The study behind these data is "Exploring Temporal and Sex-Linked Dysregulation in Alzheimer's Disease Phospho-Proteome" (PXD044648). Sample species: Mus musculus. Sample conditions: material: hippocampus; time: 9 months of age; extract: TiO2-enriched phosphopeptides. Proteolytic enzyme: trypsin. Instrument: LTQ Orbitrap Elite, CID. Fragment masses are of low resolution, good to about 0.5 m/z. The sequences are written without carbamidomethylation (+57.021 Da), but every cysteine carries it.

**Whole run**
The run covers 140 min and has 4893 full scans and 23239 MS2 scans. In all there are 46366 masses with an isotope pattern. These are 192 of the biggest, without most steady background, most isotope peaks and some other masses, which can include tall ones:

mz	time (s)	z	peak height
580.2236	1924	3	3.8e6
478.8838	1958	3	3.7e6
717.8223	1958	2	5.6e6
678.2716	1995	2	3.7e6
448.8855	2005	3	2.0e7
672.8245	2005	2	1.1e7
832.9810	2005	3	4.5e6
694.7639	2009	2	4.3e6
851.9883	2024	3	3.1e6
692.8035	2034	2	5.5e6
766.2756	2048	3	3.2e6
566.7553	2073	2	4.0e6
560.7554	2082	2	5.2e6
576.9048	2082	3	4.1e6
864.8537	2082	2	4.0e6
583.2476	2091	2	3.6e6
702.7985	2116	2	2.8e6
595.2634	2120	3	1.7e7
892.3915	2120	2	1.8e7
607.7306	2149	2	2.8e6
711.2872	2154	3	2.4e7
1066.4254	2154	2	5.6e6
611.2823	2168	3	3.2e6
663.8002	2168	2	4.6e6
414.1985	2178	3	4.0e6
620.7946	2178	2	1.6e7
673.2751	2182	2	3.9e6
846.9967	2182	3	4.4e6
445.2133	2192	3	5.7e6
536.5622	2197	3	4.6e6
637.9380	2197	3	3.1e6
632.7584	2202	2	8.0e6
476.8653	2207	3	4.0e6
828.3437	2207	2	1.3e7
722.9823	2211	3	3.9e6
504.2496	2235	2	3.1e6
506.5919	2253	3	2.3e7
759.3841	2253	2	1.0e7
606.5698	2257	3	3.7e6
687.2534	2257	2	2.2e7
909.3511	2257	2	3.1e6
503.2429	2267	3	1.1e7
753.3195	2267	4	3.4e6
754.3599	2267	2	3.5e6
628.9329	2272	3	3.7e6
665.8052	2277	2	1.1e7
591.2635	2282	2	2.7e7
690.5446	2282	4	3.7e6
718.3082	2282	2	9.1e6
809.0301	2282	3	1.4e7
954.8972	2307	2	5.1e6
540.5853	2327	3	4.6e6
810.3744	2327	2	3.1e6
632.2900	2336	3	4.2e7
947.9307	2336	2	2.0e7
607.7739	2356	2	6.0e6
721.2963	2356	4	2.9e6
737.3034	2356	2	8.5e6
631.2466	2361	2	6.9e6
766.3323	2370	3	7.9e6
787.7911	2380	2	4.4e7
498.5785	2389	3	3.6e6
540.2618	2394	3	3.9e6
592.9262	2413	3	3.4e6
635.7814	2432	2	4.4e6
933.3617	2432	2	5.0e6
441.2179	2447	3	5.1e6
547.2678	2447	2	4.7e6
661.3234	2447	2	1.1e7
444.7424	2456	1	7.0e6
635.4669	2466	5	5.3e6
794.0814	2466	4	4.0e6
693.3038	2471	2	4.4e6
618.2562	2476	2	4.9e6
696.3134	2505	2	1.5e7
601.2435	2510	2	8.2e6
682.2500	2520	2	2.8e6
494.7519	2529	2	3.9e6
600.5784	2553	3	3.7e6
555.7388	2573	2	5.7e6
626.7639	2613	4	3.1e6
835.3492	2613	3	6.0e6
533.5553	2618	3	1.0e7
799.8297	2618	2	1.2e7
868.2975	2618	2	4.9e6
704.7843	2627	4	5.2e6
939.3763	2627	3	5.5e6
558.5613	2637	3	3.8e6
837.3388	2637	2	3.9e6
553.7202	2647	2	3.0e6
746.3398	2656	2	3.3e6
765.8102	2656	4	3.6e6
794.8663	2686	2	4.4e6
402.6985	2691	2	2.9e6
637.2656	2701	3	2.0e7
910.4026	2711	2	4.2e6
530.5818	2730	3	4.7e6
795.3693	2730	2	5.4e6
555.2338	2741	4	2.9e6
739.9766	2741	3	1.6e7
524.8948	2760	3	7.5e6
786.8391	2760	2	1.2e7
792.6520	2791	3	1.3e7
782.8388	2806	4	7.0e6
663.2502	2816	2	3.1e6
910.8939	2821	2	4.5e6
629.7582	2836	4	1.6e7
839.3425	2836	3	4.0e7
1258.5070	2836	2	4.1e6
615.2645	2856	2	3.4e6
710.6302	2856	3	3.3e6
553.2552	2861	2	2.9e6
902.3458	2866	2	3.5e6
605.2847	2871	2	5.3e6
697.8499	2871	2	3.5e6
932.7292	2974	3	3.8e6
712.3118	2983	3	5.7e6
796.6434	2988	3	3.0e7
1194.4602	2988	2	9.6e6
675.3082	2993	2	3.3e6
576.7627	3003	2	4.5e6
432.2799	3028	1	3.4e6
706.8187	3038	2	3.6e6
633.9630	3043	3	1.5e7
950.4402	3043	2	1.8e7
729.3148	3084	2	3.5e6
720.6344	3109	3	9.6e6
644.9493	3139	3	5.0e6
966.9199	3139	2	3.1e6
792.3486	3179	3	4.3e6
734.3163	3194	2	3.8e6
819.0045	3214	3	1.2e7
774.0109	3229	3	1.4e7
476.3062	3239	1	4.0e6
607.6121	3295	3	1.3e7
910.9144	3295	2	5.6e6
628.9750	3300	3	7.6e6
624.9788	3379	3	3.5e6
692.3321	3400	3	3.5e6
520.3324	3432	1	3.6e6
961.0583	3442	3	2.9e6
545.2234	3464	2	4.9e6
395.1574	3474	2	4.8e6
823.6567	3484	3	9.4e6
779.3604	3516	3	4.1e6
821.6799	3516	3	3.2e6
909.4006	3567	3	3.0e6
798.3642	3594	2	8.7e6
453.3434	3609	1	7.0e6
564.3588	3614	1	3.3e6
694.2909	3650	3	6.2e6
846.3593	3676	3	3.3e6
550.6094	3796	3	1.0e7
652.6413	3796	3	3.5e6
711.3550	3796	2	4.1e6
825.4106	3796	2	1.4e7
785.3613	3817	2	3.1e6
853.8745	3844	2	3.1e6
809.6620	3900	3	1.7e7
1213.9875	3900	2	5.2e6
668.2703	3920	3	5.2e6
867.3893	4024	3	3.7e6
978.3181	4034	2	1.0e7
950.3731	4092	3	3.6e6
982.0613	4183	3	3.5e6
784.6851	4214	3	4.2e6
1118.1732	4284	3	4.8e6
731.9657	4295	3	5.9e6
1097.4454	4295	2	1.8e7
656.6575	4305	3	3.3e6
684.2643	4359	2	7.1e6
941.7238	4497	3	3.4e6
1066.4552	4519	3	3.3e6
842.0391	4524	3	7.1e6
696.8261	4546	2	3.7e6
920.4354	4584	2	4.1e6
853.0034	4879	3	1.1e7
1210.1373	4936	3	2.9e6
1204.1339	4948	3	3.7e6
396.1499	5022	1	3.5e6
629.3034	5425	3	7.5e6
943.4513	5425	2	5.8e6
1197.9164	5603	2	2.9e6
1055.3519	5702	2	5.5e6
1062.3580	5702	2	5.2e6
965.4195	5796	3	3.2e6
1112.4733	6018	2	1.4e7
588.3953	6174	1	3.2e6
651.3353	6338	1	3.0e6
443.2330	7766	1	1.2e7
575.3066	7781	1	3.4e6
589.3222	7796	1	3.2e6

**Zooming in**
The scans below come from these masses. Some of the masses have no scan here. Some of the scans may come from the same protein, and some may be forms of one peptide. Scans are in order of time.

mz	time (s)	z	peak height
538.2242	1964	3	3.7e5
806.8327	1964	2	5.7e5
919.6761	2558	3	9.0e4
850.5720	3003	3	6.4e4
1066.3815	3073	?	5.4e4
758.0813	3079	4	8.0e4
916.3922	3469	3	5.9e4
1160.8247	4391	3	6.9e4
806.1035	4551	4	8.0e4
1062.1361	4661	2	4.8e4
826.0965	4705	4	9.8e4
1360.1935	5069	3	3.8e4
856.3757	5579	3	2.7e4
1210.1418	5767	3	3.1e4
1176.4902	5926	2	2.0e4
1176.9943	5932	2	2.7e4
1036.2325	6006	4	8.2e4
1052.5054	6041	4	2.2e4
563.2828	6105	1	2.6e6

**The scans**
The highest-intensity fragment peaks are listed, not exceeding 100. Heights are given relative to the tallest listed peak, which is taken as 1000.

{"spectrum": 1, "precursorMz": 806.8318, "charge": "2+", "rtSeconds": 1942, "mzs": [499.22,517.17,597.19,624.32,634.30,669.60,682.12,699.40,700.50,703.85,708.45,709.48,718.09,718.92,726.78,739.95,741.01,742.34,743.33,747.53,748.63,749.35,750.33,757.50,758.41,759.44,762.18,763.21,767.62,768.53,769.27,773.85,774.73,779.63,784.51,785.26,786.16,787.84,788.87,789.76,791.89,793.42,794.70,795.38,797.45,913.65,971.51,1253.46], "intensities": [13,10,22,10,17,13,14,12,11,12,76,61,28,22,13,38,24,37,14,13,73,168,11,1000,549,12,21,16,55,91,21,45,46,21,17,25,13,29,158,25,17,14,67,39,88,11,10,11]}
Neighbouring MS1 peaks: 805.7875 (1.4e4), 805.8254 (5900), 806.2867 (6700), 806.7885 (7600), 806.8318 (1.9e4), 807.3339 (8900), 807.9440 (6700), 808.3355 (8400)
Ion assignments: y5 at 597.19, y7 +ST at 785.26, y5-H3PO4 at 499.22, b13-H3PO4 at 1253.46, precursor-H3PO4(2+) at 757.50, precursor-H2O(2+) at 797.45, y7 isotope at 786.16
Peptide matches:
- HDTSASTQSTPAS[+79.9663]SR	doubtful
- HDTSASTQSTPASS[+79.9663]R	doubtful
- HDTSASTQST[+79.9663]PASSR	doubtful
- HDTSASTQS[+79.9663]TPASSR	doubtful
From: Spectrin beta chain, non-erythrocytic 1 (Sptbn1, Q62261)

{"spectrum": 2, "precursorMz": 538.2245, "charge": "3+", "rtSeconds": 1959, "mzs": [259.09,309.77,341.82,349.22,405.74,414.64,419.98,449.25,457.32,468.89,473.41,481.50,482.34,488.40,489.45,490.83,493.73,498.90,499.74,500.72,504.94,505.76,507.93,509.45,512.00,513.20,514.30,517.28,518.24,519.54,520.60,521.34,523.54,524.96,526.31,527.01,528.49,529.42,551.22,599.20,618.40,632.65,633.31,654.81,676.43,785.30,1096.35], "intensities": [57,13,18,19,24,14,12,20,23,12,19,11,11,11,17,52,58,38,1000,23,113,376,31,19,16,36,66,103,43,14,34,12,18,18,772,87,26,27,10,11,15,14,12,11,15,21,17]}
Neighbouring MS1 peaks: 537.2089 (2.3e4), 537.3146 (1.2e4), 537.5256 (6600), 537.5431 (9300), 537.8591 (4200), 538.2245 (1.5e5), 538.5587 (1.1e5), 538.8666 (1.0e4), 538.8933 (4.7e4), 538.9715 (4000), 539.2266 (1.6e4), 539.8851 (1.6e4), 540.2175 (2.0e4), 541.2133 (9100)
Ion assignments: y5 at 517.28, y5(2+) at 259.09, y7 +S[+79.9663]T at 785.30, y8(2+) +Q at 457.32, y9(2+) +T at 507.93, b8-H2O(2+) at 405.74, b9-H3PO4(2+) at 449.25, b10-H3PO4(2+) at 499.74, precursor-H3PO4(3+) at 505.76, y5 isotope at 518.24
Peptide matches:
- HDTSASTQS[+79.9663]TPASSR	fairly confident
- HDTSAST[+79.9663]QSTPASSR	doubtful
From: Spectrin beta chain, non-erythrocytic 1 (Sptbn1, Q62261)

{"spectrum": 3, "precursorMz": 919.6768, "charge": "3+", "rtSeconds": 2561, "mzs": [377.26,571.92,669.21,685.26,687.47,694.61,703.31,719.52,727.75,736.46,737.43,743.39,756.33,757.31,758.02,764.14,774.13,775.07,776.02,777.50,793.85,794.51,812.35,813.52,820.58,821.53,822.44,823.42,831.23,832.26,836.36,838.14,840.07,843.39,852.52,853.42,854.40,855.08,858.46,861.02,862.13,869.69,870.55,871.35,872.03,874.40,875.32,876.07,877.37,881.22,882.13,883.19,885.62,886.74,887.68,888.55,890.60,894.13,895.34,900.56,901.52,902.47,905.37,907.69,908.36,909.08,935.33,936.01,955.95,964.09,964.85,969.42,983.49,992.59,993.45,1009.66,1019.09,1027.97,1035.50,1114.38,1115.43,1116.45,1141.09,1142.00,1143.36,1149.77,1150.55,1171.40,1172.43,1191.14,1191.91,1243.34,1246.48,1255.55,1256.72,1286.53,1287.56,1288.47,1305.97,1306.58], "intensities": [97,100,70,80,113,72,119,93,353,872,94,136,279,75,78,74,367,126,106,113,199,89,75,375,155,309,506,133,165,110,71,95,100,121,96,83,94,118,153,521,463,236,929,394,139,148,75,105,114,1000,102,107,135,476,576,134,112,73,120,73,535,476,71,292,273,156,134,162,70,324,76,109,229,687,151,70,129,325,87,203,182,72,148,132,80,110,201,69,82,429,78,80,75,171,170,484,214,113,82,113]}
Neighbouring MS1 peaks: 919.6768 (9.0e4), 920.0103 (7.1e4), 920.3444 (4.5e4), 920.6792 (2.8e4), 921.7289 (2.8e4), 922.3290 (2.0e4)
Ion assignments: y3 +ETK at 377.26, y6 +S[+79.9663]QA at 743.39, y7 +D at 858.46, y12(2+) at 736.46, y13(2+) +D at 793.85, y14(2+) +G at 822.44, y16(2+) +PE at 935.33, y17(2+) +G at 964.09, y18(2+) +G at 992.59, y19(2+) +A at 1027.97, y23(2+) at 1243.34, b8 at 703.31, b9 +A at 774.13, b10 +G at 831.23, b13 +GPE at 1114.38, b14 +G at 1171.40, b15 +D at 1286.53, b18(2+) +PEE at 821.53, b24(2+) at 1191.14, b25(2+) +E at 1255.55, b26(2+) +T at 1305.97, b8-H2O at 685.26, b9-H2O at 756.33, b18-H2O(2+) at 812.35, b25-H2O(2+) at 1246.48, b9-H2O isotope at 757.31, b9 isotope at 775.07, b10 isotope at 832.26, b15 isotope at 1287.56
Peptide matches:
- GSGAGEDEAGGPEGDPEEEEDS[+79.9663]QAETK	fairly confident
- GSGAGEDEAGGPEGDPEEEEDSQAET[+79.9663]K	doubtful
From: Transforming acidic coiled-coil-containing protein 1 (Tacc1, Q6Y685)

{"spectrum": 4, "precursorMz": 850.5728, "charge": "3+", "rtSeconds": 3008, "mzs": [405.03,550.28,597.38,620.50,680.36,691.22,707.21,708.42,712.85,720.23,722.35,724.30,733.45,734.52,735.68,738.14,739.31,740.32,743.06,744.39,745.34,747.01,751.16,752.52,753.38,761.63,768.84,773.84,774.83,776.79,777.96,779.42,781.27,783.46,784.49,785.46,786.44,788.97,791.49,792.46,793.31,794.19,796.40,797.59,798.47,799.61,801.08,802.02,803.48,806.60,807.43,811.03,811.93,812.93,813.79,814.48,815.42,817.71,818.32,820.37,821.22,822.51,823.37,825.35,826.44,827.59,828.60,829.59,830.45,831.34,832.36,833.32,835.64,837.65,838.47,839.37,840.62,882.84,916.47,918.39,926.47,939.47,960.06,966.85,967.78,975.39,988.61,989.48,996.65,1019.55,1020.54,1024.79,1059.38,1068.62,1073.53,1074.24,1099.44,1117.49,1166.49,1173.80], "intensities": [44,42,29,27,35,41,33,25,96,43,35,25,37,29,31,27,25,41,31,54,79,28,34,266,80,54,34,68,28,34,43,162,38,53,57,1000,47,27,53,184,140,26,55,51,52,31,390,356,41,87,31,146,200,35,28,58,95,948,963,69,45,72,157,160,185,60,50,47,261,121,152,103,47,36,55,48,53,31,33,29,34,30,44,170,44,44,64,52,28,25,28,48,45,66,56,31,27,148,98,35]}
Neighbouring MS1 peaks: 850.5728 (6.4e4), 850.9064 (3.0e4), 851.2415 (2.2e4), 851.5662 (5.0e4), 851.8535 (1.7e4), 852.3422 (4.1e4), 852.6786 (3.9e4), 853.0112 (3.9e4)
Ion assignments: -
Peptide matches: not identified

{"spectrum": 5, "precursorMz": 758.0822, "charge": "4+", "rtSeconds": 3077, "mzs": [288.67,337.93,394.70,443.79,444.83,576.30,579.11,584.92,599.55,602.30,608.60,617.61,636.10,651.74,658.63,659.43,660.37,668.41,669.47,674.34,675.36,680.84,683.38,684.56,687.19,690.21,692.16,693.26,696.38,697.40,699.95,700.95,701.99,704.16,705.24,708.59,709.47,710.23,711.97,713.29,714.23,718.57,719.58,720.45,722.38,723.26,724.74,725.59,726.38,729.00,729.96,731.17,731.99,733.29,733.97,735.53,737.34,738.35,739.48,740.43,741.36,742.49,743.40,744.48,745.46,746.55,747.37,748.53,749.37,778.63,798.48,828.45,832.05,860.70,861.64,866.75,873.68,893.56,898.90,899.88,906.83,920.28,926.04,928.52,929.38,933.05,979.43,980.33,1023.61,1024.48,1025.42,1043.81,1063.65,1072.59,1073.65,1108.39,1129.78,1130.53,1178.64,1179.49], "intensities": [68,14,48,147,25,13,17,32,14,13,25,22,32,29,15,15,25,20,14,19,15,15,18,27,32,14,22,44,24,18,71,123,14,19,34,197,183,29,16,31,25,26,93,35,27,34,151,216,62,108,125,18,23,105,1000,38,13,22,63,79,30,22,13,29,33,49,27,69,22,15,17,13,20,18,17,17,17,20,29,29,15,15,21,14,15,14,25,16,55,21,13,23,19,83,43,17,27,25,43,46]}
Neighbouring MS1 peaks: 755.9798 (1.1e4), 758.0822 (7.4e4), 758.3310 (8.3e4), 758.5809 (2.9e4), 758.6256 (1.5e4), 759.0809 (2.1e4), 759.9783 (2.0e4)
Ion assignments: y8 at 979.43, y10 +AE at 1179.49, y12(2+) +EE at 719.58, y18(2+) at 1072.59, y20(2+) +PD at 1178.64, b5-H3PO4(2+) at 288.67, b7-H3PO4(2+) at 394.70, precursor-H3PO4(4+) at 733.97, y8 isotope at 980.33
Peptide matches:
- RRPPS[+79.9663]PDPNTKVS[+79.9663]EEAESQQWDTSK	leaning
- RRPPS[+79.9663]PDPNT[+79.9663]KVSEEAESQQWDTSK	doubtful
From: Spectrin beta chain, non-erythrocytic 1 (Sptbn1, Q62261)

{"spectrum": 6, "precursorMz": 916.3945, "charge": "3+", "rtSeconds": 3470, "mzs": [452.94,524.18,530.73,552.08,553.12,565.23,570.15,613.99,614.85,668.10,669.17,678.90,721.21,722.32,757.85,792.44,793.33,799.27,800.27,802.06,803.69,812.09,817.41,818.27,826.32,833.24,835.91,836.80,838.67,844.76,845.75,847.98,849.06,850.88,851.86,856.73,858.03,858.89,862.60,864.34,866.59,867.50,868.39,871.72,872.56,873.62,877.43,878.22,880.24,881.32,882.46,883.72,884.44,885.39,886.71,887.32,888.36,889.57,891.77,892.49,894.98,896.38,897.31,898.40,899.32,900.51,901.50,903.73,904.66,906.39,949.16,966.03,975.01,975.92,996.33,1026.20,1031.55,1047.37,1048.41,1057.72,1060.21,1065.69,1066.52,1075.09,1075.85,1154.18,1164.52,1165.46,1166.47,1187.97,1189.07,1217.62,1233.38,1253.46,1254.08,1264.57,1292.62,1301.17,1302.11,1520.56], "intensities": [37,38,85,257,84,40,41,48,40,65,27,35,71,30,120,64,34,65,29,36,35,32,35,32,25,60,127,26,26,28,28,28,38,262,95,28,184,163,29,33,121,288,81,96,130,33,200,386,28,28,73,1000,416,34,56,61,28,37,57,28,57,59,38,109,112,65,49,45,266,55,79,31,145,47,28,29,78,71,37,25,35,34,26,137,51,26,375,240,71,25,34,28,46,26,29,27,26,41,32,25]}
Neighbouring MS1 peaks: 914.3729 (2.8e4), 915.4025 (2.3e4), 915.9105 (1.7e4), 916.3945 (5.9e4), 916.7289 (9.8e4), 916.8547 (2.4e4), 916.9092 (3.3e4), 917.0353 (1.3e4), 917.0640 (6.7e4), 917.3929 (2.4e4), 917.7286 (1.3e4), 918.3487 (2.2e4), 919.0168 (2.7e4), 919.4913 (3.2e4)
Ion assignments: y8 at 906.39, y10(2+) +PG at 530.73, y14(2+) at 757.85, y16(2+) +GE at 850.88, y18(2+) +TF at 975.01, y19(2+) +L at 1031.55, y20(2+) +S at 1075.09, y22(2+) +SA at 1154.18, b8 at 799.27, b10 +TF at 1047.37, b15 at 1520.56, b9-H2O at 882.46, b18-H3PO4(2+) at 872.56, precursor-H3PO4(3+) at 883.72, b8 isotope at 800.27, b10 isotope at 1048.41
Peptide matches:
- QSPQSASLTFGEGTES[+79.9663]PGGQSCQQAK	confident
From: FERM, ARHGEF and pleckstrin domain-containing protein 1 (Farp1, F8VPU2)

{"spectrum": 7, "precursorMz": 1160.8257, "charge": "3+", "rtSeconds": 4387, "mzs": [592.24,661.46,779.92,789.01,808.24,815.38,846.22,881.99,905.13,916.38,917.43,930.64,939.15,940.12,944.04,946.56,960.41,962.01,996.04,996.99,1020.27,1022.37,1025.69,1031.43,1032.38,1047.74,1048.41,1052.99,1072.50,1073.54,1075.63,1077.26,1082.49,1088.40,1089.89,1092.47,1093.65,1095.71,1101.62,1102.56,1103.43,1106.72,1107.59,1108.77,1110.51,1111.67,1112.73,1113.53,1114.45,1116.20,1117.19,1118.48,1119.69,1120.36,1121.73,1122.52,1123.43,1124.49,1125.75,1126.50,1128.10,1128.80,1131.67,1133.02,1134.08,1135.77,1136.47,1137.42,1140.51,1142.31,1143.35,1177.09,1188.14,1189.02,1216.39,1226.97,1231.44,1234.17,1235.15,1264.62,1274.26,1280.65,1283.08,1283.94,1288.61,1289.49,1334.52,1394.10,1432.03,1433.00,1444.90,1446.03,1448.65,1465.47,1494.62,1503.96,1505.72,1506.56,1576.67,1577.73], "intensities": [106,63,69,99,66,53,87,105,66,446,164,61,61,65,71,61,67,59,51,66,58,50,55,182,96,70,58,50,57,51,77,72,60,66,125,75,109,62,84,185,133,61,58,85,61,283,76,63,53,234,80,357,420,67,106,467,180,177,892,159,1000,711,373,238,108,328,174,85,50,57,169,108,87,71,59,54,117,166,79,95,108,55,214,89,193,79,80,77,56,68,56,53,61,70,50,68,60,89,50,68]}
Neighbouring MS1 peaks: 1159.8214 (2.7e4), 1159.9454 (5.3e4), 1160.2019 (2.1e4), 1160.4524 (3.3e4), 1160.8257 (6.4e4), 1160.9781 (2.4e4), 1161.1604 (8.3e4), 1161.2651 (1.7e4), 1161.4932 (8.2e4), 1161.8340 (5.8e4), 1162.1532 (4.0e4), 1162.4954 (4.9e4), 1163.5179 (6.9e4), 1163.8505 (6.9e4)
Ion assignments: y6 at 592.24, y9 +PNL at 916.38, y10 +D at 1031.43, y11 +S at 1118.48, y14 +CGL at 1448.65, y15 +G at 1505.72, y16 +A at 1576.67, y16(2+) at 789.01, y18(2+) +AD at 881.99, y19(2+) +E at 946.56, y20(2+) +T at 996.99, y22(2+) +S[+79.9663]G at 1108.77, y32(3+) at 1131.67, b9 at 1020.27, b11 +ML at 1264.62, b21(2+) at 1125.75, b24(2+) +LSD at 1283.08, b20-H3PO4(2+) at 1047.74, b22-H3PO4(2+) at 1133.02, b24-H3PO4(2+) at 1234.17, y17(2+) or b16-H3PO4(2+) at 846.22, y12 or y24(2+) at 1231.44, y13 or y25(2+) at 1288.61, precursor-H3PO4(3+) at 1128.10, y9 isotope at 917.43, y10 isotope at 1032.38
Peptide matches:
- STSENKEEDMLS[+79.9663]GTEADAGCGLSDPNLTLSSGK	leaning
- STSENKEEDMLSGT[+79.9663]EADAGCGLSDPNLTLSSGK	doubtful
From: Leucine-rich repeat-containing protein 47 (Lrrc47, Q505F5)

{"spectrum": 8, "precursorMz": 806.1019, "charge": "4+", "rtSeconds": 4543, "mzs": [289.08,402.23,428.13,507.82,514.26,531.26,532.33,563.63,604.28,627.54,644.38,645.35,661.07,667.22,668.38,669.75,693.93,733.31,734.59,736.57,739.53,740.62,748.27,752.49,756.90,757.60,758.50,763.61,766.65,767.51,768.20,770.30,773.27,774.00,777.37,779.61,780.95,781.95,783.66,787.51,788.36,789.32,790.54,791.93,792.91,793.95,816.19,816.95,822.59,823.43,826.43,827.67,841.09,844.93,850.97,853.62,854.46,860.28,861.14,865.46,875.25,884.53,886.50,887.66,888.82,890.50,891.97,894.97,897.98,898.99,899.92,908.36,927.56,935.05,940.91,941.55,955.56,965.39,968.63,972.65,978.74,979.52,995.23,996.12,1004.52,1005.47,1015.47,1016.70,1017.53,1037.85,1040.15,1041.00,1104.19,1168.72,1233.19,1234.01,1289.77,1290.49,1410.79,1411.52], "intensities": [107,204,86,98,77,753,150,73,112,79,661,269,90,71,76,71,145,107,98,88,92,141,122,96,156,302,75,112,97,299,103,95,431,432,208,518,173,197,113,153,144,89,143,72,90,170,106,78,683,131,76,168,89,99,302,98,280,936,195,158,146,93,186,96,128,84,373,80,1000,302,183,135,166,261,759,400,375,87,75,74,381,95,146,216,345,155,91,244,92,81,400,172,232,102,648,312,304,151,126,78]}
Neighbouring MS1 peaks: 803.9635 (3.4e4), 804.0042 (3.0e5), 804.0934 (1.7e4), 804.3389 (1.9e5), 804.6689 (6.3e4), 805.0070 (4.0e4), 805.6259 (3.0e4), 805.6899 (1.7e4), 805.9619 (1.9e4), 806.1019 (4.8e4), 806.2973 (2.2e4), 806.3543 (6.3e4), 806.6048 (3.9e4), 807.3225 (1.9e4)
Ion assignments: y2 +NR at 289.08, y3 +I at 402.23, y4 +E at 531.26, y5 +L at 644.38, y6 +I at 757.60, y7 +E at 886.50, y8 +E at 1015.47, y13(2+) at 792.91, y23(2+) at 1411.52, y23(3+) at 941.55, b17(2+) at 1004.52, b18(2+) +A at 1040.15, b19(2+) +Q at 1104.19, b20(2+) +E at 1168.72, b20(3+) at 779.61, b21(2+) +E at 1233.19, b21(3+) at 822.59, b22(2+) +I at 1289.77, b22(3+) at 860.28, b23(3+) +L at 897.98, b24(2+) +E at 1410.79, b24(3+) at 940.91, b25(3+) +I at 978.74, y6-H2O at 739.53, b14-H3PO4(2+) at 770.30, b15-H2O(2+) at 890.50, b17-H3PO4(2+) at 955.56, precursor-H3PO4(4+) at 781.95, y4 isotope at 532.33, y5 isotope at 645.35, y6 isotope at 758.50, y7 isotope at 887.66
Peptide matches:
- SVVNS[+79.9663]PHHSTQS[+79.9663]DTCPLAQEEILEINR	doubtful
- SVVNS[+79.9663]PHHSTQSDT[+79.9663]CPLAQEEILEINR	doubtful
- SVVNS[+79.9663]PHHS[+79.9663]TQSDTCPLAQEEILEINR	doubtful
- S[+79.9663]VVNS[+79.9663]PHHSTQSDTCPLAQEEILEINR	doubtful
From: Voltage-gated potassium channel KCNC1 (Kcnc1, P15388), if the peptide is right

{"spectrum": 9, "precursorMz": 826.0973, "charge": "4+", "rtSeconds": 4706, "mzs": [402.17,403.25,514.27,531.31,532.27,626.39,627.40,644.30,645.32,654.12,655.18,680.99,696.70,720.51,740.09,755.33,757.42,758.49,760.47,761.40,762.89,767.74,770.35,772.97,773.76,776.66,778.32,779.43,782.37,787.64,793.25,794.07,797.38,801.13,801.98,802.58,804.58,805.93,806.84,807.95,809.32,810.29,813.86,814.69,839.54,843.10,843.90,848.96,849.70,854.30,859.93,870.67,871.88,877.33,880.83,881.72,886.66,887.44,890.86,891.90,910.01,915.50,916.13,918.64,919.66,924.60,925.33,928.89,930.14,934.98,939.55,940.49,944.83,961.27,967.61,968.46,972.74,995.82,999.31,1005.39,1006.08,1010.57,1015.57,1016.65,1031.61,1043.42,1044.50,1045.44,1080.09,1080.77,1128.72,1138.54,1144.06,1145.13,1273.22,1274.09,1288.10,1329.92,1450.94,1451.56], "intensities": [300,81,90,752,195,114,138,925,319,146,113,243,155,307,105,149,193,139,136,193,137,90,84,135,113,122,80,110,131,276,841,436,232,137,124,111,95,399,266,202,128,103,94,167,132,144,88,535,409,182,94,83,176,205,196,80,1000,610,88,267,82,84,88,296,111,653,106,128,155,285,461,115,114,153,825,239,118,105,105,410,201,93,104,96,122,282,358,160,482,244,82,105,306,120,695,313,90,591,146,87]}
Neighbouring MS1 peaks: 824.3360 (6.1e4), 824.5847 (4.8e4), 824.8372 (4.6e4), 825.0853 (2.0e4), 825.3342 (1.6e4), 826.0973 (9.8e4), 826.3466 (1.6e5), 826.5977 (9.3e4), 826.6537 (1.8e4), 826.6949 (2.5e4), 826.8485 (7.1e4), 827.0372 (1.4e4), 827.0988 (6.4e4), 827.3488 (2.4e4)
Ion assignments: y3 +INR at 402.17, y4 +E at 531.31, y5 +L at 644.30, y6 +I at 757.42, y7 +E at 886.66, y8 +E at 1015.57, y13(2+) at 793.25, y23(2+) at 1451.56, b15(2+) at 939.55, b17(2+) +PL at 1044.50, b18(2+) +A at 1080.09, b18(3+) at 720.51, b19(2+) +Q at 1144.06, b21(2+) +EE at 1273.22, b22(2+) +I at 1329.92, b23(3+) +L at 924.60, b24(3+) +E at 967.61, b25(3+) +I at 1005.39, y4-NH3 at 514.27, y5-NH3 at 627.40, y3 isotope at 403.25, y4 isotope at 532.27, y5 isotope at 645.32
Peptide matches:
- SVVNS[+79.9663]PHHS[+79.9663]TQS[+79.9663]DTCPLAQEEILEINR	doubtful
- SVVNS[+79.9663]PHHST[+79.9663]QS[+79.9663]DTCPLAQEEILEINR	doubtful
- S[+79.9663]VVNS[+79.9663]PHHS[+79.9663]TQSDTCPLAQEEILEINR	doubtful
- S[+79.9663]VVNS[+79.9663]PHHSTQS[+79.9663]DTCPLAQEEILEINR	doubtful
From: Voltage-gated potassium channel KCNC1 (Kcnc1, P15388), if the peptide is right

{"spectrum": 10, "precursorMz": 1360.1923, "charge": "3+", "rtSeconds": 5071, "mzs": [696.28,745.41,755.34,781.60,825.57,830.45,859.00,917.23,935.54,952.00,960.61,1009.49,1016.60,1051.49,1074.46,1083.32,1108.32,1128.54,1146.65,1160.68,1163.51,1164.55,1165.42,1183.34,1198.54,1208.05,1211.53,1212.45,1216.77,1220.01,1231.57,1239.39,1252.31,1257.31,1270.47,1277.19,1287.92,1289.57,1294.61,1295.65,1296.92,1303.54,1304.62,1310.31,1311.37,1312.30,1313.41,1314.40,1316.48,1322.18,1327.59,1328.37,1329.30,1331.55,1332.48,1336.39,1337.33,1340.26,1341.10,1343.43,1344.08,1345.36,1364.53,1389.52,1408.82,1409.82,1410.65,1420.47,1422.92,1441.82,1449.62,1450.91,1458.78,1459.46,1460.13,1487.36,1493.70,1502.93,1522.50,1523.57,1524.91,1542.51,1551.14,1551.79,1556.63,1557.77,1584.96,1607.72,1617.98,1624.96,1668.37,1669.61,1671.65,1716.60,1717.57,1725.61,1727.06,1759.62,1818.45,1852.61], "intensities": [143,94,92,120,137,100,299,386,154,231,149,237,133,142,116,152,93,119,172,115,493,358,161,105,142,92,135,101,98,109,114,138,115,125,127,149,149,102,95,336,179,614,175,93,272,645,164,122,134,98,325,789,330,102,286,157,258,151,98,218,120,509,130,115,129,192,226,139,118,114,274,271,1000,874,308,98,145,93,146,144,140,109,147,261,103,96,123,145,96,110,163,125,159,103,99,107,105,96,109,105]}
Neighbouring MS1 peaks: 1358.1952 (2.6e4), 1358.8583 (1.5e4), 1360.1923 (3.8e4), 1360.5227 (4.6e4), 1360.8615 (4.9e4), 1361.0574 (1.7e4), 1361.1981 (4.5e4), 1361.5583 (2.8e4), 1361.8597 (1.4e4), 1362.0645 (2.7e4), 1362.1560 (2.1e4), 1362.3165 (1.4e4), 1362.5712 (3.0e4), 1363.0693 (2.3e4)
Ion assignments: y9 at 1051.49, y16 at 1716.60, y25(2+) at 1295.65, y28(2+) +PLD at 1458.78, y30(2+) +GA at 1522.50, y31(2+) +G at 1551.14, y32(2+) +F at 1624.96, y33(2+) +S at 1668.37, y34(2+) +D at 1725.61, b12 at 1163.51, b28(2+) at 1345.36, b33(2+) at 1607.72, b11-H2O at 1074.46, precursor-H3PO4(3+) at 1327.59, b12 isotope at 1164.55, y16 isotope at 1717.57
Peptide matches:
- DAEEALDSFGGAPLDNSADDADADGPGDS[+79.9663]GDGEDELEMTK	tentative
- DAEEALDSFGGAPLDNSADDADADGPGDSGDGEDELEMT[+79.9663]K	doubtful
- DAEEALDSFGGAPLDNS[+79.9663]ADDADADGPGDSGDGEDELEMTK	doubtful
From: Voltage-gated potassium channel KCNC1 (Kcnc1, P15388)

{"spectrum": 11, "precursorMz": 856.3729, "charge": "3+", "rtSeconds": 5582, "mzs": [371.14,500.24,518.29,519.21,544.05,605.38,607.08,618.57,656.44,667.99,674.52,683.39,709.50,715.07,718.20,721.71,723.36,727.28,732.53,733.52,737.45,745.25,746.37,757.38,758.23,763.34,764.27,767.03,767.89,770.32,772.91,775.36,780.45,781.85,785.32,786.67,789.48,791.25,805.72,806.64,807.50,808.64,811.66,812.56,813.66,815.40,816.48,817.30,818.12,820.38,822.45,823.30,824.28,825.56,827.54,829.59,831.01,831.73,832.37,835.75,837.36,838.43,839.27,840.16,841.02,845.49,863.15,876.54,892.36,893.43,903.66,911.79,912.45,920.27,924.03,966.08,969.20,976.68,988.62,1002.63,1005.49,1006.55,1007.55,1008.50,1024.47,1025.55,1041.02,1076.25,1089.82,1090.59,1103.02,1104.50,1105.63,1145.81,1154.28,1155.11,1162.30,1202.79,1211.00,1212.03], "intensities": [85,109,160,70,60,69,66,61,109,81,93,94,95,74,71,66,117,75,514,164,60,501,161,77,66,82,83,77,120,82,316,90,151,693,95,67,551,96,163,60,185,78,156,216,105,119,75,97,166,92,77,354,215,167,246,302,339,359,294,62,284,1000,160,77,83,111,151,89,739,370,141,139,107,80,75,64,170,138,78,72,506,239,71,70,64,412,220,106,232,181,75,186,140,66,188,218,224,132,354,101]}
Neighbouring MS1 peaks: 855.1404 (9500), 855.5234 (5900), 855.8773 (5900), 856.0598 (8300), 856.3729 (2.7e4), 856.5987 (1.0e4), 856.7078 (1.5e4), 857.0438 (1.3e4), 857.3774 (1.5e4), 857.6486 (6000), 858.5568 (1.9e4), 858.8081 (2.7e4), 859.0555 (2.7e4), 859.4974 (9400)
Ion assignments: y4 at 518.29, y6 +NL at 745.25, y7 +F at 892.36, y8 +L at 1005.49, y9 +V at 1104.50, b7 at 775.36, b11(2+) at 667.99, b13(2+) +EV at 781.85, b14(2+) +L at 838.43, b15(2+) +F at 911.79, b17(2+) +NL at 1025.55, b18(2+) +E at 1089.82, b20(2+) +EL at 1211.00, y3-H2O at 371.14, y6-H2O at 727.28, b11-H3PO4(2+) at 618.57, b12-H3PO4(2+) at 683.39, b13-H2O(2+) at 772.91, b14-H3PO4(2+) at 789.48, b18-H3PO4(2+) at 1041.02, b12(2+) or b13-H3PO4(2+) at 732.53, b19(2+) or b10-NH3 at 1154.28, precursor-H3PO4(3+) at 823.30, y4 isotope at 519.21, y6 isotope at 746.37, y7 isotope at 893.43, y8 isotope at 1006.55
Peptide matches:
- SKDEEADS[+79.9663]DNYEVLFNLEELK	leaning
- S[+79.9663]KDEEADSDNYEVLFNLEELK	doubtful
From: Prolyl endopeptidase-like (Prepl, Q8C167)

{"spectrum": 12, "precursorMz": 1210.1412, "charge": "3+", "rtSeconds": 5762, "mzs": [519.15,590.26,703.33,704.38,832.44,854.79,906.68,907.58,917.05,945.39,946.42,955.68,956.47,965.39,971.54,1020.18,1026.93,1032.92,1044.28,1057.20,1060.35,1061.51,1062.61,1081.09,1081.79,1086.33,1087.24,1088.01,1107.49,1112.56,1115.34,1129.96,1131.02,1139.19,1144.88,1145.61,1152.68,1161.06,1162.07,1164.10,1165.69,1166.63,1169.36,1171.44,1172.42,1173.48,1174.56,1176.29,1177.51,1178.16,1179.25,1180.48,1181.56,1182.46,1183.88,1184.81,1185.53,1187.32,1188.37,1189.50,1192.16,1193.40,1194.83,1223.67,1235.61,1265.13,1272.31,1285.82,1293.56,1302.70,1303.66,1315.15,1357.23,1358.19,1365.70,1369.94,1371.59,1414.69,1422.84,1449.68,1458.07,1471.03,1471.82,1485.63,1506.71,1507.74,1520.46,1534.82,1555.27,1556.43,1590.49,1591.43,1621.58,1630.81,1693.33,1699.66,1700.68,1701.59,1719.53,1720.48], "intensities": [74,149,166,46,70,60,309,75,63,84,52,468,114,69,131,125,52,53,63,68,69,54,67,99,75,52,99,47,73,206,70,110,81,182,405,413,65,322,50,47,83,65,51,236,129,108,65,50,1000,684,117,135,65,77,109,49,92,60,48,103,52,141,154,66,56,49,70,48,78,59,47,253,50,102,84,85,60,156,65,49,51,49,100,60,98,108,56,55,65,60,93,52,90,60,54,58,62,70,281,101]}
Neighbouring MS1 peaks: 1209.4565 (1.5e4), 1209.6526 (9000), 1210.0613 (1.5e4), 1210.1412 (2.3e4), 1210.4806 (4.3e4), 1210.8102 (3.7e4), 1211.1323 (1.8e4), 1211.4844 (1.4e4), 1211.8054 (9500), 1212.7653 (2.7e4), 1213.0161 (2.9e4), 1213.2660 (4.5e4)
Ion assignments: y5 at 519.15, y6 +A at 590.26, y7 +L at 703.33, y9 +EI at 945.39, y10 +D at 1060.35, y12 +EL at 1302.70, y15 +S[+79.9663]DD at 1699.66, y17(2+) +PI at 955.68, y18(2+) +E at 1020.18, y20(2+) +GY at 1129.96, y21(2+) +E at 1194.83, b7 at 832.44, b15 at 1590.49, b16 +E at 1719.53, b18(2+) +PI at 965.39, b21(2+) +S[+79.9663]DD at 1164.10, y20-H3PO4(2+) at 1081.09, y21-H3PO4(2+) at 1145.61, y21-H2O(2+) at 1185.53, b11-H3PO4 at 1086.33, b16-H3PO4 at 1621.58, b24-H3PO4(2+) at 1293.56, b25-H3PO4(2+) at 1358.19, b26-H3PO4(2+) at 1414.69, b27-H3PO4(2+) at 1471.03, b28-H3PO4(2+) at 1506.71, y16(2+) or y17-H3PO4(2+) at 906.68, precursor-H3PO4(3+) at 1177.51, y7 isotope at 704.38, y9 isotope at 946.42, y10 isotope at 1061.51, y12 isotope at 1303.66, b15 isotope at 1591.43, b16 isotope at 1720.48
Peptide matches:
- LDDAHS[+79.9663]LGS[+79.9663]GAGEGYEPIS[+79.9663]DDELDEILAGDAEK	confident
From: Zinc finger CCCH domain-containing protein 13 (Zc3h13, E9Q784)

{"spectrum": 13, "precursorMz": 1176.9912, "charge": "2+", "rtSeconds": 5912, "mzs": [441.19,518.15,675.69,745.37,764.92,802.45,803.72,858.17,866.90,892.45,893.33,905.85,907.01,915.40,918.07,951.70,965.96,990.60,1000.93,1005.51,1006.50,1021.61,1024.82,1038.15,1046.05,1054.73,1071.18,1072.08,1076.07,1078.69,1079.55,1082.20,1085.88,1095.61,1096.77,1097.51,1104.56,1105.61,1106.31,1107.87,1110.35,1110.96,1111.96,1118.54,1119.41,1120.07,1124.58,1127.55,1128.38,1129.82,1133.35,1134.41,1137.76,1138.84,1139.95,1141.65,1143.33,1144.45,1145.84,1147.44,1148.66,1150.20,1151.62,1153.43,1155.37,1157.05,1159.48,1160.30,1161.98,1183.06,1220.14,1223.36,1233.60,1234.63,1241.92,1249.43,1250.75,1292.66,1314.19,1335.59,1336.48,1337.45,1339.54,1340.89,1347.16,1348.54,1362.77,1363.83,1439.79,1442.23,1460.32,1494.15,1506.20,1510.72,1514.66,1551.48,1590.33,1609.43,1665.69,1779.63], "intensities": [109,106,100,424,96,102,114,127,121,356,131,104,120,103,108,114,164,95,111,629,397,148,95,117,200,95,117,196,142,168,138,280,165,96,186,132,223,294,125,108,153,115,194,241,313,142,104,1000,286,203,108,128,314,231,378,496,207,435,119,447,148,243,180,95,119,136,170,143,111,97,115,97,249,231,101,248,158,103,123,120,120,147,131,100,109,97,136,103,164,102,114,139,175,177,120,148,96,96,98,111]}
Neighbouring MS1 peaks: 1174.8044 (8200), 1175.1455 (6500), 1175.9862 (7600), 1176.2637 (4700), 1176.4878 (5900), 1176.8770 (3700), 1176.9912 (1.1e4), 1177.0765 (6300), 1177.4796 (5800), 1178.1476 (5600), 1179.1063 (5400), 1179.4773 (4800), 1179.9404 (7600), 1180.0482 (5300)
Ion assignments: y4 at 518.15, y6 +NL at 745.37, y7 +F at 892.45, y8 +L at 1005.51, y9 +V at 1104.56, y10 +E at 1233.60, y12 +NY at 1510.72, b8-H3PO4 at 858.17, b11-H3PO4 at 1249.43, b9 or y18(2+) at 1119.41, precursor-H3PO4(2+) at 1127.55, y7 isotope at 893.33, y8 isotope at 1006.50, y10 isotope at 1234.63
Peptide matches:
- DEEADS[+79.9663]DNYEVLFNLEELK as its M+1 isotope	fairly confident
From: Prolyl endopeptidase-like (Prepl, Q8C167)

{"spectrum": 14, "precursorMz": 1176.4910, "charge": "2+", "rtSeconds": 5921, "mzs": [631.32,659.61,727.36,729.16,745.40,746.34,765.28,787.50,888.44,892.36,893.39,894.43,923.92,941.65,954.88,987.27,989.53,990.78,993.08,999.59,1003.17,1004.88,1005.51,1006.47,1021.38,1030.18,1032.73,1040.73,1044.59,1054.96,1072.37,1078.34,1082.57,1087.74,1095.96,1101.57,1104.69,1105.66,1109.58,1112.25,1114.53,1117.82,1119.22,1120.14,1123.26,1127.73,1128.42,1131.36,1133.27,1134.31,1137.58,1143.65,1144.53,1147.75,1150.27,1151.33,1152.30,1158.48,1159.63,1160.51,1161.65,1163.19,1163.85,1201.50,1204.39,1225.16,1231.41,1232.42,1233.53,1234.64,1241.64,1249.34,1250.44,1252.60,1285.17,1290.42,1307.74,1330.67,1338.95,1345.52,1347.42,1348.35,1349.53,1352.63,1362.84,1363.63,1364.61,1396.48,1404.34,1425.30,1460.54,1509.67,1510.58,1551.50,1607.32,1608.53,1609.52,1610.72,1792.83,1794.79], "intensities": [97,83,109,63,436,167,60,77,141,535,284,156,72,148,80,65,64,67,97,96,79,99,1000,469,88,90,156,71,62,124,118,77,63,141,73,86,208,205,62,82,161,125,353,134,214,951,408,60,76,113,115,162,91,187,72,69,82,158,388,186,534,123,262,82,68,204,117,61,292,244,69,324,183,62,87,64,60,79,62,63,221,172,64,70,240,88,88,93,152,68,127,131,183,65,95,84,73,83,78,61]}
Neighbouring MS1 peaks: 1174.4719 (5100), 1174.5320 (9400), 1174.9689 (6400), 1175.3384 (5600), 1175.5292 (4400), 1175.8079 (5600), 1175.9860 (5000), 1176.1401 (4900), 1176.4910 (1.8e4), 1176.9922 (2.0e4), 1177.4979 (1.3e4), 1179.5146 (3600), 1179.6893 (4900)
Ion assignments: y5 at 631.32, y6 +N at 745.40, y7 +F at 892.36, y8 +L at 1005.51, y9 +V at 1104.69, y10 +E at 1233.53, y11 +Y at 1396.48, y12 +N at 1510.58, y14 +S[+79.9663]D at 1792.83, b9 at 1119.22, b11 +EV at 1347.42, b12 +L at 1460.54, b13 +F at 1607.32, b9-H3PO4 at 1021.38, b10-H3PO4 at 1150.27, b11-H3PO4 at 1249.34, b13-H3PO4 at 1509.67, y6-H2O or b6 at 727.36, precursor-H3PO4(2+) at 1127.73, y6 isotope at 746.34, y7 isotope at 893.39, y8 isotope at 1006.47, b9 isotope at 1120.14, y10 isotope at 1234.64, b11-H3PO4 isotope at 1250.44, b11 isotope at 1348.35
Peptide matches:
- DEEADS[+79.9663]DNYEVLFNLEELK	confident
From: Prolyl endopeptidase-like (Prepl, Q8C167)

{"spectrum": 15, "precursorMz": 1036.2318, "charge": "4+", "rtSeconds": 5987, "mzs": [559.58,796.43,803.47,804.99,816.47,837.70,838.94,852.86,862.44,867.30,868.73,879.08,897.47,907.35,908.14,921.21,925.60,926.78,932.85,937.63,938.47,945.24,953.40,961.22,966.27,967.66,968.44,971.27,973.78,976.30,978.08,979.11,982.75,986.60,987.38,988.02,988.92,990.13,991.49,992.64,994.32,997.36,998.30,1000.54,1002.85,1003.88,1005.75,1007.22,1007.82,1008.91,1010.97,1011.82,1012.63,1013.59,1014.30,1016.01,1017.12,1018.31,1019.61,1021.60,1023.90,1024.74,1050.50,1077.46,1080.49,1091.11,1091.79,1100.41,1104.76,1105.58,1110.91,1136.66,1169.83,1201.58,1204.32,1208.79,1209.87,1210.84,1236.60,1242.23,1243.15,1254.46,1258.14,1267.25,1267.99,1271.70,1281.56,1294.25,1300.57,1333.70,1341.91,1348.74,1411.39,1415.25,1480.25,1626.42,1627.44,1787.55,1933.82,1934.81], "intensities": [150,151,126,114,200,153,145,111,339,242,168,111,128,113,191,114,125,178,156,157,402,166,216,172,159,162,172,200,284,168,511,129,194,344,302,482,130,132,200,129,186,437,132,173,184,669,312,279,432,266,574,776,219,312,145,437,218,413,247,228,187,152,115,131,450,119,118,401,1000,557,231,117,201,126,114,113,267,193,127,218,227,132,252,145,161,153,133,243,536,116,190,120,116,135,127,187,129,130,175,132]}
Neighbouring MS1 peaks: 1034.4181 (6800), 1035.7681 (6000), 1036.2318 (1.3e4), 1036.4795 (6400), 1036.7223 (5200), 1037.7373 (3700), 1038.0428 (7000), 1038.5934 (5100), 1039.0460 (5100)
Ion assignments: y8 at 867.30, y11 +DEC at 1271.70, y18(2+) at 1007.82, y20(2+) +PP at 1104.76, y22(2+) +PL at 1209.87, y23(2+) +P at 1258.14, b18 at 1933.82, b19(2+) +P at 1016.01, precursor-H3PO4(4+) at 1011.82
Peptide matches:
- ASNSLIS[+79.9663]GLSQDEEDPPLPPTPMNSLVDECPLDQGLPK as its M+1 isotope	doubtful
- ASNS[+79.9663]LISGLSQDEEDPPLPPTPMNSLVDECPLDQGLPK as its M+1 isotope	doubtful
- AS[+79.9663]NSLISGLSQDEEDPPLPPTPMNSLVDECPLDQGLPK as its M+1 isotope	doubtful
From: Exopolyphosphatase PRUNE1 (Prune1, Q8BIW1), if the peptide is right

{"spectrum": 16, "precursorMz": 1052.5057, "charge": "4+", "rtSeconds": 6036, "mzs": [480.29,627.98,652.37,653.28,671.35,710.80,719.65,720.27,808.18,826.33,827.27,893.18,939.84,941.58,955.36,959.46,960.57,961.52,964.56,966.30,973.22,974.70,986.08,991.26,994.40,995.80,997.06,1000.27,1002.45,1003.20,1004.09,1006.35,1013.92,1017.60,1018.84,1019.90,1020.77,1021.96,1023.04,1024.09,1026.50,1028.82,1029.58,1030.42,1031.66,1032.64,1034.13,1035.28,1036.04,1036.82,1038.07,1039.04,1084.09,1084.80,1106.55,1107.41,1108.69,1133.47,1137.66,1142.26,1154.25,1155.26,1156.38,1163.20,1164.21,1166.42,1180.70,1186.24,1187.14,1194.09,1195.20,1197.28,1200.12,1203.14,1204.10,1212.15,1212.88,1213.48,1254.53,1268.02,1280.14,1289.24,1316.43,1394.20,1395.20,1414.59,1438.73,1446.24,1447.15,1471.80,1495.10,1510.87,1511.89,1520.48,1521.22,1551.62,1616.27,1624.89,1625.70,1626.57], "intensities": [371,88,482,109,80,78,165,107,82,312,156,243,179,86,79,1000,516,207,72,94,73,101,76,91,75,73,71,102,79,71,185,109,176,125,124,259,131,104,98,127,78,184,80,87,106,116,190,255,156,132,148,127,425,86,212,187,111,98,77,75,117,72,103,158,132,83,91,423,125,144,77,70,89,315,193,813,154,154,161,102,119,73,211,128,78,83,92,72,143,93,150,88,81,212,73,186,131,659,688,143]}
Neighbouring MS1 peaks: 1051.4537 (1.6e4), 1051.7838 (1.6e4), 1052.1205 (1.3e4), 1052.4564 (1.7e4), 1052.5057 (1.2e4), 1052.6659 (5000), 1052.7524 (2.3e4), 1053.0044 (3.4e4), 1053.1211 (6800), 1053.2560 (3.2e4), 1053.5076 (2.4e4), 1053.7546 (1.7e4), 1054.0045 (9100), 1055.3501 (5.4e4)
Ion assignments: y5 at 652.37, y8 +PPL at 959.46, y8(2+) at 480.29, y9 +M[+15.9949] at 1106.55, y13(2+) at 710.80, y19(2+) at 1013.92, b7 at 826.33, b8 +E at 955.36, b11 +EAV at 1254.53, b11(2+) at 627.98, b12(2+) +S at 671.35, b22(2+) at 1212.15, b26(2+) at 1394.20, b29(2+) +GSG at 1495.10, b30(2+) +L at 1551.62, b31(2+) +M[+15.9949] at 1624.89, b22-H3PO4(2+) at 1163.20, b22-H2O(2+) at 1203.14, b24-H2O(2+) at 1280.14, y5 isotope at 653.28, b7 isotope at 827.27, y8 isotope at 960.57, y9 isotope at 1107.41
Peptide matches:
- SQQQKPEEEAVSSSQS[+79.9663]PTATEIPGPLGSGLM[+15.9949]PPLPFFNK	tentative
- SQQQKPEEEAVSSS[+79.9663]QSPTATEIPGPLGSGLM[+15.9949]PPLPFFNK	doubtful
- SQQQKPEEEAVSS[+79.9663]SQSPTATEIPGPLGSGLM[+15.9949]PPLPFFNK	doubtful
From: Reticulon-1 (Rtn1, Q8K0T0), if the peptide is right

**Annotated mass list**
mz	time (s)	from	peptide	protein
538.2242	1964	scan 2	HDTSASTQS[+79.9663]TPASSR (site uncertain)	Sptbn1
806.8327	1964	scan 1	HDTSASTQSTPAS[+79.9663]SR (site uncertain)	Sptbn1
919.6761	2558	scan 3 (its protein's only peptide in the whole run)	GSGAGEDEAGGPEGDPEEEEDS[+79.9663]QAETK (site uncertain)	Tacc1 (rests on one peptide)
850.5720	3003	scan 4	unknown	-
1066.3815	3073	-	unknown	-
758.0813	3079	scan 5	RRPPS[+79.9663]PDPNTKVS[+79.9663]EEAESQQWDTSK (site uncertain)	Sptbn1
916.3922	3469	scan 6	QSPQSASLTFGEGTES[+79.9663]PGGQSCQQAK	Farp1
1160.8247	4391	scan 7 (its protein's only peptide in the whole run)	STSENKEEDMLS[+79.9663]GTEADAGCGLSDPNLTLSSGK (site uncertain)	Lrrc47 (rests on one peptide)
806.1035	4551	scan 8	SVVNS[+79.9663]PHHSTQS[+79.9663]DTCPLAQEEILEINR (only a guess)	Kcnc1, if the peptide is right
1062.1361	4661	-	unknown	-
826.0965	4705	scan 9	SVVNS[+79.9663]PHHS[+79.9663]TQS[+79.9663]DTCPLAQEEILEINR (only a guess)	Kcnc1, if the peptide is right
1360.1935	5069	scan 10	DAEEALDSFGGAPLDNSADDADADGPGDS[+79.9663]GDGEDELEMTK (site uncertain)	Kcnc1
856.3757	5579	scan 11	SKDEEADS[+79.9663]DNYEVLFNLEELK (site uncertain)	Prepl
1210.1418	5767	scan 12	LDDAHS[+79.9663]LGS[+79.9663]GAGEGYEPIS[+79.9663]DDELDEILAGDAEK	Zc3h13
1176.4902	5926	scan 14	DEEADS[+79.9663]DNYEVLFNLEELK	Prepl
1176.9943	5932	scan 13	DEEADS[+79.9663]DNYEVLFNLEELK as its M+1 isotope	Prepl
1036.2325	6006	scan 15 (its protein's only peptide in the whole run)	ASNSLIS[+79.9663]GLSQDEEDPPLPPTPMNSLVDECPLDQGLPK as its M+1 isotope (only a guess)	Prune1, if the peptide is right (rests on one peptide)
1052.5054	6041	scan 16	SQQQKPEEEAVSSSQS[+79.9663]PTATEIPGPLGSGLM[+15.9949]PPLPFFNK (uncertain)	Rtn1, if the peptide is right
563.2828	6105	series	likely an ethoxylated polymer, in a series with steps of C2H4O	-

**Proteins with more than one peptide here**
- Scans 1, 2 and 5: 2 peptides of Spectrin beta chain, non-erythrocytic 1 (Sptbn1, Q62261). These scans cover residues 2098-2122 and 2310-2324 of its 2363 residues.
- Scans 11, 13 and 14: 2 peptides of Prolyl endopeptidase-like (Prepl, Q8C167). These scans cover residues 130-150 of its 725 residues.